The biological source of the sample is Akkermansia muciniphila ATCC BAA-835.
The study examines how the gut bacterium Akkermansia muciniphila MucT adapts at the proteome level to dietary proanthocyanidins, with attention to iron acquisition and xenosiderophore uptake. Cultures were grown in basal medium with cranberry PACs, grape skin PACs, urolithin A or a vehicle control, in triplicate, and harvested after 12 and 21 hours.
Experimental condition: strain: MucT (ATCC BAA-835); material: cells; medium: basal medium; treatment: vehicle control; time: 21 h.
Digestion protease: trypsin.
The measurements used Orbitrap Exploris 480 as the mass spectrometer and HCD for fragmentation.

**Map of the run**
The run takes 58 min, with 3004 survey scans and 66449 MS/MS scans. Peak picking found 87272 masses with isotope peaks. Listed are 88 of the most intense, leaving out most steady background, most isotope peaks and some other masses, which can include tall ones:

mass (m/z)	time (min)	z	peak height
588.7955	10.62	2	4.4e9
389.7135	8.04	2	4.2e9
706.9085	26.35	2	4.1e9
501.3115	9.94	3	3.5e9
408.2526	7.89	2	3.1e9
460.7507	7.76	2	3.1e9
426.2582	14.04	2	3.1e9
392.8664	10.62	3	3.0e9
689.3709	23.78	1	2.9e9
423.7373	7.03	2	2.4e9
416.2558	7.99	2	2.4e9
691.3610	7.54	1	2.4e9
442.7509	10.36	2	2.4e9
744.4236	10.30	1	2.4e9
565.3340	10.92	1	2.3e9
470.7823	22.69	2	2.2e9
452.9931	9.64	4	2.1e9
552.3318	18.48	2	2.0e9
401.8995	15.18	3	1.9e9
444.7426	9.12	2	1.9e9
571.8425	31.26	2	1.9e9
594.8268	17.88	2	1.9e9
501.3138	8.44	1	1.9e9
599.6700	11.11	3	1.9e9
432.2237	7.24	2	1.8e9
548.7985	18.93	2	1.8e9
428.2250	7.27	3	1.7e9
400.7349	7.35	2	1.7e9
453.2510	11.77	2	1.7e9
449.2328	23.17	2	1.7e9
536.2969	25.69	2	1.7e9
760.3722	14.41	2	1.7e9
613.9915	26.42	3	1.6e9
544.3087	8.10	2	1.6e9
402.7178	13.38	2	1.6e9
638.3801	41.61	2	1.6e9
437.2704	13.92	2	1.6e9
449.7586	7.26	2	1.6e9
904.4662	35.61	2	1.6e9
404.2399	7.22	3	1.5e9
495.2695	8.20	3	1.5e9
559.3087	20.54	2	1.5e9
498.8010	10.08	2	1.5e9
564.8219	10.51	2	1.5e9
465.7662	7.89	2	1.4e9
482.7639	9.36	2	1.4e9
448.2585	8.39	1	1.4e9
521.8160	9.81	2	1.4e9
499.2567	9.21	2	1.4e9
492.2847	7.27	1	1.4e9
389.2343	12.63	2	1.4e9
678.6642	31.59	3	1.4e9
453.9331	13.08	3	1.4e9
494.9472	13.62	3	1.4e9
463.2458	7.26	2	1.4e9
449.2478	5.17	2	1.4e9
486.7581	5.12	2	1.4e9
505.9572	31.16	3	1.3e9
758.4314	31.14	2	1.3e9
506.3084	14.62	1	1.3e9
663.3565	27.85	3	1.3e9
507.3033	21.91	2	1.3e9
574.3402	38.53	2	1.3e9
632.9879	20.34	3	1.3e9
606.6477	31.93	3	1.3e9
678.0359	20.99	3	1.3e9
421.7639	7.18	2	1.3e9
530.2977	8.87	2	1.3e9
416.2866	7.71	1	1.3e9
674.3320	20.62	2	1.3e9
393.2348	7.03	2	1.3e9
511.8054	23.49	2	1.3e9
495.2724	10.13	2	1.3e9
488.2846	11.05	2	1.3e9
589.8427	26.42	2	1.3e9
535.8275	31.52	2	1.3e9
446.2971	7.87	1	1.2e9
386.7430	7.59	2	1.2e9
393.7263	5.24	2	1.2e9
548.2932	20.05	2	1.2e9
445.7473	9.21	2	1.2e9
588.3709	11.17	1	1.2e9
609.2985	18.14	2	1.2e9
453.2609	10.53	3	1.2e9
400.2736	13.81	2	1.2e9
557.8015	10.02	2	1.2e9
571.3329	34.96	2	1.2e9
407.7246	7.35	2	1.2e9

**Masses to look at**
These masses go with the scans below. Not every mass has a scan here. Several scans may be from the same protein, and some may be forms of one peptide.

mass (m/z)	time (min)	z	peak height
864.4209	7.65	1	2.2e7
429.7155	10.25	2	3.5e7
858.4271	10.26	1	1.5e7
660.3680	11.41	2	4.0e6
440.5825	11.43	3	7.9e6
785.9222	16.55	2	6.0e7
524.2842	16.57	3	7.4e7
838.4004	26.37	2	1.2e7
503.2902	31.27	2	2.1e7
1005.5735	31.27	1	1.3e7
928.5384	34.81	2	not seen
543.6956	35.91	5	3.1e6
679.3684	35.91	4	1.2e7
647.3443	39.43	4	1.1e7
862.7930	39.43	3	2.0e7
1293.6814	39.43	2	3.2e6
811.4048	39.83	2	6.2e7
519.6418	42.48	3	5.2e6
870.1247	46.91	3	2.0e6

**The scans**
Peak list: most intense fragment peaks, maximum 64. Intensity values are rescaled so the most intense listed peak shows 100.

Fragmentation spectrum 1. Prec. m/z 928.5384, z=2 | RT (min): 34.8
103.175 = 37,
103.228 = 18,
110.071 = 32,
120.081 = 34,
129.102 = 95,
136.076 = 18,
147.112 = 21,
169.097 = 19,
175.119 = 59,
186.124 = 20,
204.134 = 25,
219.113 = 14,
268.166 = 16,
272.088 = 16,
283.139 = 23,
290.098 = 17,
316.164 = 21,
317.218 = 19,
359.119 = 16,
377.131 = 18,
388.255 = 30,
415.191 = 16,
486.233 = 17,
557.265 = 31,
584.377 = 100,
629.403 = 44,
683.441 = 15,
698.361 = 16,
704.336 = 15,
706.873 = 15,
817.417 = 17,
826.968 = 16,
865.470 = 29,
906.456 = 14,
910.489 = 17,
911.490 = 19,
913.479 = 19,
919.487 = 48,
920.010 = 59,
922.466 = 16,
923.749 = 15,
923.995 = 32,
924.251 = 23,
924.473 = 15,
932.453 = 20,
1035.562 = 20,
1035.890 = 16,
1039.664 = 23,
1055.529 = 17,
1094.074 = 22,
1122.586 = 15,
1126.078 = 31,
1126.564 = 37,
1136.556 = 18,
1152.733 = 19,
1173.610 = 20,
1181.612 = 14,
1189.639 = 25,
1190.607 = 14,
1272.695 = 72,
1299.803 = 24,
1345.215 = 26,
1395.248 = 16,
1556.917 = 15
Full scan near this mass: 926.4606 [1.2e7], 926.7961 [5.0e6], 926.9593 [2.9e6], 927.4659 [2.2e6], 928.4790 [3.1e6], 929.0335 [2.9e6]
Match: NGKDAAFLDKLVPVALGK
P(correct): 99%
Assigned peaks: 120.081 (Imm-F), 129.102 (y1-18), 147.112 (y1), 186.124 (y2-18), 204.134 (y2), 268.166 (int(PVA)), 283.139 (b3-17), 317.218 (y3), 388.255 (y4), 415.191 (b4), 486.233 (b5), 557.265 (b6), 584.377 (y6), 683.441 (y7), 704.336 (b7), 817.417 (b8), 826.968 (b16^2), 920.010 (precursor-17^2), 932.453 (b9), 1039.664 (y10), 1152.733 (y11), 1173.610 (b11), 1272.695 (b12), 1299.803 (y12), 1556.917 (y15)

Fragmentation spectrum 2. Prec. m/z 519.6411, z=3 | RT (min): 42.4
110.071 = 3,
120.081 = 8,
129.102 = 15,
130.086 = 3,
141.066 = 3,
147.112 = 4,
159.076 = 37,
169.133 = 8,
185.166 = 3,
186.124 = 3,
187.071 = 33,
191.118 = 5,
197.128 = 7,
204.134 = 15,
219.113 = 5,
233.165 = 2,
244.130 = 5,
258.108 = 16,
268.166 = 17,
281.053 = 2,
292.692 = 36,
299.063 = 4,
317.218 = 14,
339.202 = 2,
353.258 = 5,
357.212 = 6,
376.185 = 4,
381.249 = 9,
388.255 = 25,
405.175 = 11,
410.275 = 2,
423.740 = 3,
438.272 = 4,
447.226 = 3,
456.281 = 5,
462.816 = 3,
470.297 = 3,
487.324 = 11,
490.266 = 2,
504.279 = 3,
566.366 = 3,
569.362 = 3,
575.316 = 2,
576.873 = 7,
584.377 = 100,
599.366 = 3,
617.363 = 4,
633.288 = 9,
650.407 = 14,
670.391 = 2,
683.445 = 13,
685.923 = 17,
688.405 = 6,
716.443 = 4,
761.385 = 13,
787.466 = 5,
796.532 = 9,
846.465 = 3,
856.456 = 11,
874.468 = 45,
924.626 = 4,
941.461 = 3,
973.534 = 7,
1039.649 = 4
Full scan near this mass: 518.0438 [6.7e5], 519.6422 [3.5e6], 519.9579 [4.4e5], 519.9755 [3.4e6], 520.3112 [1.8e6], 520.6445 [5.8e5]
Relative to scan 1, this peptide measures about 299.16 Da lighter. The peaks in common include scan 1's y1, y2, y3, y4, y6, y7 and y10. Moved by the same mass: scan 1's b5 to 187.071 (b2 here), b6 to 258.108 (b3 here), b7 to 405.175 (b4 here), b9 to 633.288 (b6 here), b11 to 874.468 (b8 here).
Match: DAAFLDKLVPVALGK
P(correct): 99%
Assigned peaks: 120.081 (Imm-F), 129.102 (y1-18), 130.086 (y1-17), 147.112 (y1), 159.076 (a2), 169.133 (int(VP-28)), 186.124 (y2-18), 187.071 (b2), 191.118 (int(AF-28)), 197.128 (int(VP)), 204.134 (y2), 219.113 (int(AF)), 244.130 (int(DK)), 258.108 (b3), 268.166 (int(PVA)), 292.692 (y6^2), 317.218 (y3), 357.212 (int(LDK)), 376.185 (int(FLD)), 381.249 (int(PVAL)), 388.255 (y4), 405.175 (b4), 438.272 (int(PVALG)), 447.226 (int(AFLD)), 456.281 (int(DKLV)), 462.816 (y9^2), 470.297 (y5-17), 487.324 (y5), 504.279 (int(FLDK)), 576.873 (y11^2), 584.377 (y6), 633.288 (b6), 650.407 (y12^2), 683.445 (y7), 685.923 (y13^2), 761.385 (b7), 796.532 (y8), 856.456 (b8-18), 874.468 (b8), 924.626 (y9), 973.534 (b9), 1039.649 (y10)

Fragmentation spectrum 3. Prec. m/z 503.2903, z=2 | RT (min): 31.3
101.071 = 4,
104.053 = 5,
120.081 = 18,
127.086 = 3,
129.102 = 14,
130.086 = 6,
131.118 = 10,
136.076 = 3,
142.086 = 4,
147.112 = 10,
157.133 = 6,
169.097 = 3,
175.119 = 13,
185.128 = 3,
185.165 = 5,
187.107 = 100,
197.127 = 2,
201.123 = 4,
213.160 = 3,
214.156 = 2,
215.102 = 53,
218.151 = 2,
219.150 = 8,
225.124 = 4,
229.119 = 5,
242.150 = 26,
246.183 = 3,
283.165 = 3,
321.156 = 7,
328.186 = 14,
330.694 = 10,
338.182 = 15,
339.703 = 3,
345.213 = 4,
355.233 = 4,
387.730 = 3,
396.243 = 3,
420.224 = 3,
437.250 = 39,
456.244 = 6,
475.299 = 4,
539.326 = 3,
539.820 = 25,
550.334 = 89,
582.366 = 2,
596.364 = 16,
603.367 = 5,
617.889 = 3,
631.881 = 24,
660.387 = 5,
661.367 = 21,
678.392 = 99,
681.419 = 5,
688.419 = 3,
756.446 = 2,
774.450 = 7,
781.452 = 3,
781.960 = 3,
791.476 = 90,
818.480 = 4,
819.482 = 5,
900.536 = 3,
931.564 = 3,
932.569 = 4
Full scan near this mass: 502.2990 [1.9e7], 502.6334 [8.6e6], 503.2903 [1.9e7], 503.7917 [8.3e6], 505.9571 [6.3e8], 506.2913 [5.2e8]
Match: DVLQIVYR
P(correct): 99%
Assigned peaks: 101.071 (Imm-Q), 136.076 (Imm-Y), 175.119 (y1), 185.165 (int(VL-28)), 187.107 (a2), 213.160 (int(VL)), 214.156 (int(LQ-28)), 215.102 (b2), 242.150 (int(LQ)), 321.156 (y2-17), 328.186 (b3), 338.182 (y2), 339.703 (y5^2), 355.233 (int(LQI)), 387.730 (y6-17^2), 396.243 (y6^2), 420.224 (y3-17), 437.250 (y3), 456.244 (b4), 550.334 (y4), 661.367 (y5-17), 678.392 (y5), 774.450 (y6-17), 791.476 (y6)

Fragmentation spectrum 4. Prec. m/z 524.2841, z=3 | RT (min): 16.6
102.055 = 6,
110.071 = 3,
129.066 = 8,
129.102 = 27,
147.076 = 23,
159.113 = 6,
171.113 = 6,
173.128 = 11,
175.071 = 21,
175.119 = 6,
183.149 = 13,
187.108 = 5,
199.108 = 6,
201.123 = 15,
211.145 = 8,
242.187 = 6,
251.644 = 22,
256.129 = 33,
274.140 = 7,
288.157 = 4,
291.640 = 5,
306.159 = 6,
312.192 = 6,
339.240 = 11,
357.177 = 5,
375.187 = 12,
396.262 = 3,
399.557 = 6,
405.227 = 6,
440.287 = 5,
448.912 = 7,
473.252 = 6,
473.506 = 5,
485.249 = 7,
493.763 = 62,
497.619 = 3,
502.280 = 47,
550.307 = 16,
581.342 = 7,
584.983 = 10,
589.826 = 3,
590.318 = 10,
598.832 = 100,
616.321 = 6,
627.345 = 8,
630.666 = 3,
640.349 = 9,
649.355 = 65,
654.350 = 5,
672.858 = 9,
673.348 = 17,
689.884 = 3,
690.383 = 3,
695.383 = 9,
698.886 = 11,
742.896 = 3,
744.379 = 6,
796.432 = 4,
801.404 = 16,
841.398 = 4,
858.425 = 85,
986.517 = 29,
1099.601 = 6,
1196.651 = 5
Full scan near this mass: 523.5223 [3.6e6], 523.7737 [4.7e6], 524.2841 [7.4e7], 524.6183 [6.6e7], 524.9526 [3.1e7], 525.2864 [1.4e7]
Match: SSVTPLKGGAGNPVMR
P(correct): 99%
Assigned peaks: 129.066 (int(GA)), 147.076 (a2), 159.113 (int(SV-28)), 171.113 (int(TP-28)), 173.128 (int(VT-28)), 175.071 (b2), 175.119 (y1), 183.149 (int(PL-28)), 187.108 (int(SV)), 199.108 (int(TP)), 201.123 (int(VT)), 211.145 (int(PL)), 242.187 (int(LK)), 251.644 (y4^2), 256.129 (b3-18), 274.140 (b3), 288.157 (int(SVT)), 306.159 (y2), 312.192 (int(TPL)), 339.240 (int(PLK)), 357.177 (b4-18), 375.187 (b4), 396.262 (int(PLKG)), 405.227 (y3), 440.287 (int(TPLK)), 485.249 (y4-17), 493.763 (y10^2), 502.280 (y4), 550.307 (y11^2), 590.318 (y12-17^2), 598.832 (y12^2), 616.321 (y5), 640.349 (y13-18^2), 649.355 (y13^2), 673.348 (y6), 689.884 (y14-18^2), 690.383 (y14-17^2), 698.886 (y14^2), 744.379 (y7), 801.404 (y8), 841.398 (y9-17), 858.425 (y9), 986.517 (y10), 1099.601 (y11), 1196.651 (y12)

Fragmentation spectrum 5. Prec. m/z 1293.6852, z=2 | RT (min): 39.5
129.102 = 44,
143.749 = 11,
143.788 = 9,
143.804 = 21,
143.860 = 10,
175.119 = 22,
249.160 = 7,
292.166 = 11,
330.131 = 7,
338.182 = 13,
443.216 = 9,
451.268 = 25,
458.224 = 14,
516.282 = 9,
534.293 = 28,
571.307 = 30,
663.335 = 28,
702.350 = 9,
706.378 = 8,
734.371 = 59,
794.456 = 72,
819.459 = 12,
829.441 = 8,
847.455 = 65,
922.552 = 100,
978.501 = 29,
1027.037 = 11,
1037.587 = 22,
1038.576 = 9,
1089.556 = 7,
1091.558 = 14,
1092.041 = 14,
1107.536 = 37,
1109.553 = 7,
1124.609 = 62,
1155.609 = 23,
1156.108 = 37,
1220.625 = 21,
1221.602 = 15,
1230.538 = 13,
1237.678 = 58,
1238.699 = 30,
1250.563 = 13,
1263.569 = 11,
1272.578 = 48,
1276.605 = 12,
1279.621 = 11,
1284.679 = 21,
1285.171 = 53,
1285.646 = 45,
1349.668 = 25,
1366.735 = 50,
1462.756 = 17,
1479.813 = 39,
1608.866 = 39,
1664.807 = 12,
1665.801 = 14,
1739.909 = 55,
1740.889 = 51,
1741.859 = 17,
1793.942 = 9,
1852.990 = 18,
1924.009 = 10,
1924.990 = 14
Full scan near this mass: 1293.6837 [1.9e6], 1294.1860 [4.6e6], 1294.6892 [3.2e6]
Match: LYKEEAIMELELSDKPFVLYR
P(correct): 99%
Assigned peaks: 175.119 (y1), 249.160 (a2), 292.166 (int(YK)), 330.131 (int(EEA)), 338.182 (y2), 443.216 (int(EEAI)), 451.268 (y3), 458.224 (int(KEEA)), 516.282 (b4-18), 534.293 (b4), 663.335 (b5), 706.378 (a6), 734.371 (b6), 794.456 (y6), 819.459 (a7), 829.441 (b7-18), 847.455 (b7), 922.552 (y7), 978.501 (b8), 1027.037 (y17^2), 1037.587 (y8), 1091.558 (y18^2), 1107.536 (b9), 1124.609 (y9), 1155.609 (y19^2), 1156.108 (y19^2 iso1), 1220.625 (b10), 1284.679 (precursor-18^2), 1285.171 (precursor-17^2), 1349.668 (b11), 1366.735 (y11), 1462.756 (b12), 1479.813 (y12), 1608.866 (y13), 1664.807 (b14), 1665.801 (b14 iso1), 1739.909 (y14), 1852.990 (y15), 1924.009 (y16)

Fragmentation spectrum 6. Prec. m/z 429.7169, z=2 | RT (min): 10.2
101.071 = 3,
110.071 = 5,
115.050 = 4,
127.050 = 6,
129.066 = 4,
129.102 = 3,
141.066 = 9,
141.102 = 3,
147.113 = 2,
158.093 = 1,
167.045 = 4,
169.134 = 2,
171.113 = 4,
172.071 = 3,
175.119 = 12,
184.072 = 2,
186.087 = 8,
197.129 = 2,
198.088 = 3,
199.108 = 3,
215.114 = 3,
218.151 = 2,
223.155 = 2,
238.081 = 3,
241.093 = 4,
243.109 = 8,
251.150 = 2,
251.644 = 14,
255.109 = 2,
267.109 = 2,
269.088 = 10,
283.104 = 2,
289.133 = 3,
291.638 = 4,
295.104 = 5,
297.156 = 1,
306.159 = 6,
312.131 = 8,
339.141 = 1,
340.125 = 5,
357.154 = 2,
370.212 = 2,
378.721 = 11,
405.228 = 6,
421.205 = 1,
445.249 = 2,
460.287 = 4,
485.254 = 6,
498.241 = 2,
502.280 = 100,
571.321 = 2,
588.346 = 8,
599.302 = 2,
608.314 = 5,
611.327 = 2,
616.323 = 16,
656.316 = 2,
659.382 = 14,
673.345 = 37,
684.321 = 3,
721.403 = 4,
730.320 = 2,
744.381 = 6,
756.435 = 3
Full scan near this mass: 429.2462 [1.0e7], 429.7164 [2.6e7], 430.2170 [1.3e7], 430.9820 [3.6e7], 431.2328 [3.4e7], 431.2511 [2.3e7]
Against scan 4, this peptide measures about 712.41 Da lighter. Shared peaks include that scan's y1, y2, y3, y4, y4^2, y5, y6 and y7.
Match: GGAGNPVMR
P(correct): 99%
Assigned peaks: 101.071 (int(GA-28)), 115.050 (b2), 129.066 (int(GA)), 158.093 (a3), 169.134 (int(PV-28)), 172.071 (int(GN)), 175.119 (y1), 186.087 (b3), 197.129 (int(PV)), 215.114 (a4), 243.109 (b4), 251.644 (y4^2), 289.133 (y2-17), 306.159 (y2), 339.141 (b5-18), 340.125 (b5-17), 357.154 (b5), 405.228 (y3), 421.205 (precursor-17^2), 485.254 (y4-17), 502.280 (y4), 599.302 (y5-17), 616.323 (y5), 656.316 (y6-17), 673.345 (y6), 744.381 (y7)
Probably co-isolated: TPAQTALR [z=2] - 199.108 (b2), 460.287 (y4), 588.346 (y5), 659.382 (y6), 756.435 (y7)

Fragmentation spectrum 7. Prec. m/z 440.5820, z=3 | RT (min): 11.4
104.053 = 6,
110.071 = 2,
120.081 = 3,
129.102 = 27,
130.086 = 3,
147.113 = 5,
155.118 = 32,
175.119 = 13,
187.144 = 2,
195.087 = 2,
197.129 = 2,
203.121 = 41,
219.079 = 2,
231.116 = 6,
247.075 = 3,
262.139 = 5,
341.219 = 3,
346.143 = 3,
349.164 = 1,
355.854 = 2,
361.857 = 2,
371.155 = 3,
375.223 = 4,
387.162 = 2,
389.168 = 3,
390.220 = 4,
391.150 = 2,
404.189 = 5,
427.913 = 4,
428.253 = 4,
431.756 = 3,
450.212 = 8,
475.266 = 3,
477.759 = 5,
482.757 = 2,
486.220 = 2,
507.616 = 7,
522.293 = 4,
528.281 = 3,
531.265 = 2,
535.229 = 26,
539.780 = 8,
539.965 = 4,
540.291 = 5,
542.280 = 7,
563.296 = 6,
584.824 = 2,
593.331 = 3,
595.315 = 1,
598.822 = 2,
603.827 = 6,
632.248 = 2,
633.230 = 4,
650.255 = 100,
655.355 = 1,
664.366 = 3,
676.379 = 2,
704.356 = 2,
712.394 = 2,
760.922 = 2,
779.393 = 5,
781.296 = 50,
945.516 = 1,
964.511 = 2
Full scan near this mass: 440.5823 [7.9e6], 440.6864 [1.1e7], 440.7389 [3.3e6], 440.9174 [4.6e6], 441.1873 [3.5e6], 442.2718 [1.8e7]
Match: LKNGKDAAFLDK
P(correct): 90%
Assigned peaks: 120.081 (Imm-F), 129.102 (y1-18), 130.086 (y1-17), 147.113 (y1), 262.139 (y2), 375.223 (y3), 482.757 (y9^2), 522.293 (y4), 531.265 (y10-17^2), 539.780 (y10^2), 593.331 (y5), 595.315 (y11-17^2), 603.827 (y11^2), 664.366 (y6), 779.393 (y7), 945.516 (b9), 964.511 (y9)
Probably co-isolated: VMDMNDR [z=2] - 175.119 (y1), 231.116 (b2), 346.143 (b3), 404.189 (y3), 535.229 (y4), 650.255 (y5), 781.296 (y6)

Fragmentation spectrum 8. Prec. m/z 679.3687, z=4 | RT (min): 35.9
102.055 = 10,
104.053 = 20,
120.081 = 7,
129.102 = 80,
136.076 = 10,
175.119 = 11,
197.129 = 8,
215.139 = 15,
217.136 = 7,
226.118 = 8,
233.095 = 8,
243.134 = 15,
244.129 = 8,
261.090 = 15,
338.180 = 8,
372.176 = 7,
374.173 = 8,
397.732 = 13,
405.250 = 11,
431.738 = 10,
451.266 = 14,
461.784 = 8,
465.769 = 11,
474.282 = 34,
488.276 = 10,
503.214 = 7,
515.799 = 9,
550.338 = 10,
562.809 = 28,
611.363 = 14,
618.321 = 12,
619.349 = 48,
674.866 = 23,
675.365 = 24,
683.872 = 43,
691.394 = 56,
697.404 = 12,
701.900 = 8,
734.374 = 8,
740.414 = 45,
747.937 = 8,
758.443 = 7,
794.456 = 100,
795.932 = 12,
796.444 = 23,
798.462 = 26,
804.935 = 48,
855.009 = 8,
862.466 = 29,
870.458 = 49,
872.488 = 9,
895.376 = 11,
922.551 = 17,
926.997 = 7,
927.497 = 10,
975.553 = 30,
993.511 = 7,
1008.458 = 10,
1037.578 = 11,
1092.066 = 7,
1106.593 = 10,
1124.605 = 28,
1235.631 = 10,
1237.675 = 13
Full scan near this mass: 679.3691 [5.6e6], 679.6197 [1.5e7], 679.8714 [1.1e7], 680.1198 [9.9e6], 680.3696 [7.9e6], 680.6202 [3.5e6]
Relative to scan 5, this peptide measures about 128.09 Da heavier. Recurring here: that scan's y1, y2, y3, y6, y7, y8 and y9. Moved by the same mass: scan 5's b6 to 862.466 (b7 here), b7 to 975.553 (b8 here), b8 to 1106.593 (b9 here), b9 to 1235.631 (b10 here).
Match: KLYKEEAIMELELSDKPFVLYR
P(correct): 99%
Assigned peaks: 102.055 (Imm-E), 104.053 (Imm-M), 120.081 (Imm-F), 136.076 (Imm-Y), 175.119 (y1), 215.139 (int(EL-28)), 233.095 (int(ME-28)), 243.134 (int(EL)), 244.129 (int(DK)), 261.090 (int(ME)), 338.180 (y2), 372.176 (int(ELE)), 374.173 (int(IME)), 397.732 (y6^2), 405.250 (b3), 431.738 (b7^2), 451.266 (y3), 461.784 (y7^2), 488.276 (b8^2), 503.214 (int(MELE)), 550.338 (y4), 562.809 (y9^2), 618.321 (b10^2), 619.349 (y10^2), 674.866 (b11^2), 675.365 (y11-17^2), 683.872 (y11^2), 697.404 (y5), 740.414 (y12^2), 794.456 (y6), 795.932 (b13^2), 804.935 (y13^2), 862.466 (b7), 870.458 (y14^2), 922.551 (y7), 926.997 (y15^2), 927.497 (y15^2 iso1), 975.553 (b8), 1037.578 (y8), 1106.593 (b9), 1124.605 (y9), 1235.631 (b10)

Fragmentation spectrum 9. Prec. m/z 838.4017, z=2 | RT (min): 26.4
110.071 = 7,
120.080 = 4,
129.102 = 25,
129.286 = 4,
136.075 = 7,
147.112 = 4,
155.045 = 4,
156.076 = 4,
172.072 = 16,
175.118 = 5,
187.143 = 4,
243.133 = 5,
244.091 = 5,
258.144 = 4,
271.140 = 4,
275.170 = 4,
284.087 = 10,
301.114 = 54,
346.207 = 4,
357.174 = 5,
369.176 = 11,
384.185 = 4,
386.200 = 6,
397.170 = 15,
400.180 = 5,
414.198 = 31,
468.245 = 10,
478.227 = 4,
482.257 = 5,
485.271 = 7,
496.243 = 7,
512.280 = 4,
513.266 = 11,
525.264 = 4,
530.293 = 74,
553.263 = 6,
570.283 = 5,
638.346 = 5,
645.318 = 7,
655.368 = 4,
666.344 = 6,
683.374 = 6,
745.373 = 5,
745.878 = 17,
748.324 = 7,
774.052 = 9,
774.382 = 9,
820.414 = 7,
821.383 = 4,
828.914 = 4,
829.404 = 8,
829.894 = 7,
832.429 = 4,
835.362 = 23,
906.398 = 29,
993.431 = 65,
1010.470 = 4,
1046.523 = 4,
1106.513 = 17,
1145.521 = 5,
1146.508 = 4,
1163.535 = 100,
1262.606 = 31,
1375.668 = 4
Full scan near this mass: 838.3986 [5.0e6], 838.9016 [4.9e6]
Match: GNELVGLSASCDPSAQK
P(correct): 98%
Assigned peaks: 129.102 (y1-18), 147.112 (y1), 155.045 (b2-17), 172.072 (b2), 243.133 (int(EL)), 244.091 (int(NE)), 258.144 (y2-17), 275.170 (y2), 284.087 (b3-17), 301.114 (b3), 346.207 (y3), 357.174 (int(NEL)), 384.185 (int(PSAQ)), 386.200 (a4), 397.170 (b4-17), 414.198 (b4), 485.271 (a5), 496.243 (b5-17), 512.280 (y5-18), 513.266 (b5), 530.293 (y5), 553.263 (b6-17), 570.283 (b6), 645.318 (y6), 666.344 (b7-17), 683.374 (b7), 748.324 (y7), 829.404 (precursor-18^2), 829.894 (precursor-17^2), 835.362 (y8), 906.398 (y9), 993.431 (y10), 1106.513 (y11), 1145.521 (y12-18), 1146.508 (b12), 1163.535 (y12), 1262.606 (y13)

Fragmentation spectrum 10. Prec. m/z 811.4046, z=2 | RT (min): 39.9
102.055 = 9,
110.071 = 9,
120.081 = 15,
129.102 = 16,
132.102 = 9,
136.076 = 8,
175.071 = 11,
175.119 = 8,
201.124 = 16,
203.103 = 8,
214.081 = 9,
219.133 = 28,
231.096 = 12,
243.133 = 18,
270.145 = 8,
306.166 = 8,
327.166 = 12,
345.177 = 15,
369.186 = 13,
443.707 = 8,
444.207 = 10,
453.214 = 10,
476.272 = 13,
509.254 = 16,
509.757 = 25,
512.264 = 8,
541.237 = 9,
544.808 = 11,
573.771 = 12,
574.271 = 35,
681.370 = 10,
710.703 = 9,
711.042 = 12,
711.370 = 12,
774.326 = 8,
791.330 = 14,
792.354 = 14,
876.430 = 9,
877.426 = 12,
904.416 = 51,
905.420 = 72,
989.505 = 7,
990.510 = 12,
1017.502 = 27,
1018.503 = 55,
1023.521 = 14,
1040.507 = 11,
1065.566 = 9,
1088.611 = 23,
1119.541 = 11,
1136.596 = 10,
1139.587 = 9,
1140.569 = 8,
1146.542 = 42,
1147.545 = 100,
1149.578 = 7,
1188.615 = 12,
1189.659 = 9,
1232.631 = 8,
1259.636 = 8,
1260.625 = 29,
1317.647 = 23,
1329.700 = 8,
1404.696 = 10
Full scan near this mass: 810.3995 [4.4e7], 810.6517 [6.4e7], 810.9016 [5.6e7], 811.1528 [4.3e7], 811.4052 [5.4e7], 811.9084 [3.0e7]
Match: RPDGDYSIIELGSSL
P(correct): 99%
Assigned peaks: 102.055 (Imm-E), 132.102 (y1), 136.076 (Imm-Y), 201.124 (y2-18), 219.133 (y2), 306.166 (y3), 345.177 (y4-18), 369.186 (b3), 443.707 (b8-18^2), 476.272 (y5), 509.254 (b9^2), 541.237 (b5), 573.771 (b10^2), 791.330 (b7), 904.416 (b8), 989.505 (a9), 1017.502 (b9), 1146.542 (b10), 1259.636 (b11)

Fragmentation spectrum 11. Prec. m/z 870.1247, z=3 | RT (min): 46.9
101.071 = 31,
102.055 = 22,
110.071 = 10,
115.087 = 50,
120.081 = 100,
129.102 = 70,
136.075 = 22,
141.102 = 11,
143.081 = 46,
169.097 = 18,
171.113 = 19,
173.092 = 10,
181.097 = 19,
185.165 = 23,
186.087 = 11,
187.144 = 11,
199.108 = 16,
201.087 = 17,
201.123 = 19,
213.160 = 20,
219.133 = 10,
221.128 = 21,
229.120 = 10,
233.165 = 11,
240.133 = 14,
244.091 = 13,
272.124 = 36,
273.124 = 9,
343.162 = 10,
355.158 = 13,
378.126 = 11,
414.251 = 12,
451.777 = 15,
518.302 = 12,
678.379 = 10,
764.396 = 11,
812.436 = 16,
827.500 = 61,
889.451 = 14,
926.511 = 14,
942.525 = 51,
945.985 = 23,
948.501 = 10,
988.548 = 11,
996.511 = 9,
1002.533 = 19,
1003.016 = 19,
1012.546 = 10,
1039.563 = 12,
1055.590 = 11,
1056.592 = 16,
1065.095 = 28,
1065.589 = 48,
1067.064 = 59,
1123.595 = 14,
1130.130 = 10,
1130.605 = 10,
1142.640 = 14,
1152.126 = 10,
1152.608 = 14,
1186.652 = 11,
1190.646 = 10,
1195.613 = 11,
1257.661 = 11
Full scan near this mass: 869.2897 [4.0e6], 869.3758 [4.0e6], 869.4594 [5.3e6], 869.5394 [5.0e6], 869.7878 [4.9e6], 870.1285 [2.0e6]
Relative to scan 10, this peptide measures about 986.56 Da heavier. The peaks in common include that scan's y2. Moved by the same mass, divided by the ion's charge: scan 10's b9^2 to 1002.533 (b17^2 here), b10^2 to 1067.064 (b18^2 here).
Match: DVLQIVYRRPDGDYSIIELGSSL
P(correct): 90%
Assigned peaks: 101.071 (Imm-Q), 102.055 (Imm-E), 136.075 (Imm-Y), 201.123 (y2-18), 219.133 (y2), 678.379 (b11^2), 764.396 (b13^2), 889.451 (b15^2), 945.985 (b16^2), 1002.533 (b17^2), 1067.064 (b18^2), 1123.595 (b19^2), 1152.126 (b20^2), 1195.613 (b21^2)

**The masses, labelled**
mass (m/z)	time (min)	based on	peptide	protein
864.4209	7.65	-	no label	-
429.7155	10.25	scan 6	GGAGNPVMR	Trypsin-like protein serine protease typically periplasmic contain C-terminal PDZ domain-like protein (B2UPX2)
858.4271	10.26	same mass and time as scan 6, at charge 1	GGAGNPVMR	Trypsin-like protein serine protease typically periplasmic contain C-terminal PDZ domain-like protein (B2UPX2)
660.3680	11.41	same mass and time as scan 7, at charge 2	LKNGKDAAFLDK	Trypsin-like protein serine protease typically periplasmic contain C-terminal PDZ domain-like protein (B2UPX2)
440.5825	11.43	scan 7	LKNGKDAAFLDK	Trypsin-like protein serine protease typically periplasmic contain C-terminal PDZ domain-like protein (B2UPX2)
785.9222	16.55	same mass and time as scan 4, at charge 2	SSVTPLKGGAGNPVMR	Trypsin-like protein serine protease typically periplasmic contain C-terminal PDZ domain-like protein (B2UPX2)
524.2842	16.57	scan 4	SSVTPLKGGAGNPVMR	Trypsin-like protein serine protease typically periplasmic contain C-terminal PDZ domain-like protein (B2UPX2)
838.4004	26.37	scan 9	GNELVGLSASCDPSAQK	Trypsin-like protein serine protease typically periplasmic contain C-terminal PDZ domain-like protein (B2UPX2)
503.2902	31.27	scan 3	DVLQIVYR	Ribosome hibernation promoting factor (B2UQU2)
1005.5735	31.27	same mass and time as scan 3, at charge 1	DVLQIVYR	Ribosome hibernation promoting factor (B2UQU2)
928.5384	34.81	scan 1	NGKDAAFLDKLVPVALGK	Trypsin-like protein serine protease typically periplasmic contain C-terminal PDZ domain-like protein (B2UPX2)
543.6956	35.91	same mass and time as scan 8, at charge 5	KLYKEEAIMELELSDKPFVLYR	Ribosome hibernation promoting factor (B2UQU2)
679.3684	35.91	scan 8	KLYKEEAIMELELSDKPFVLYR	Ribosome hibernation promoting factor (B2UQU2)
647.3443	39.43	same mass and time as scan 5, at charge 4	LYKEEAIMELELSDKPFVLYR	Ribosome hibernation promoting factor (B2UQU2)
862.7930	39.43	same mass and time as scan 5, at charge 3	LYKEEAIMELELSDKPFVLYR	Ribosome hibernation promoting factor (B2UQU2)
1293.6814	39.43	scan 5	LYKEEAIMELELSDKPFVLYR	Ribosome hibernation promoting factor (B2UQU2)
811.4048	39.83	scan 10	RPDGDYSIIELGSSL	Ribosome hibernation promoting factor (B2UQU2)
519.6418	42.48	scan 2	DAAFLDKLVPVALGK	Trypsin-like protein serine protease typically periplasmic contain C-terminal PDZ domain-like protein (B2UPX2)
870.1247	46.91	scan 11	DVLQIVYRRPDGDYSIIELGSSL	Ribosome hibernation promoting factor (B2UQU2)

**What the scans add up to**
- Scans 1, 2, 4, 6, 7 and 9: 6 peptides of Trypsin-like protein serine protease typically periplasmic contain C-terminal PDZ domain-like protein (Amuc_0670, B2UPX2). These scans cover residues 137-156 and 204-236 of its 526 residues.
- Scans 3, 5, 8, 10 and 11: 5 peptides of Ribosome hibernation promoting factor (Amuc_0999, B2UQU2). These scans cover residues 149-170 and 175-197 of its 197 residues.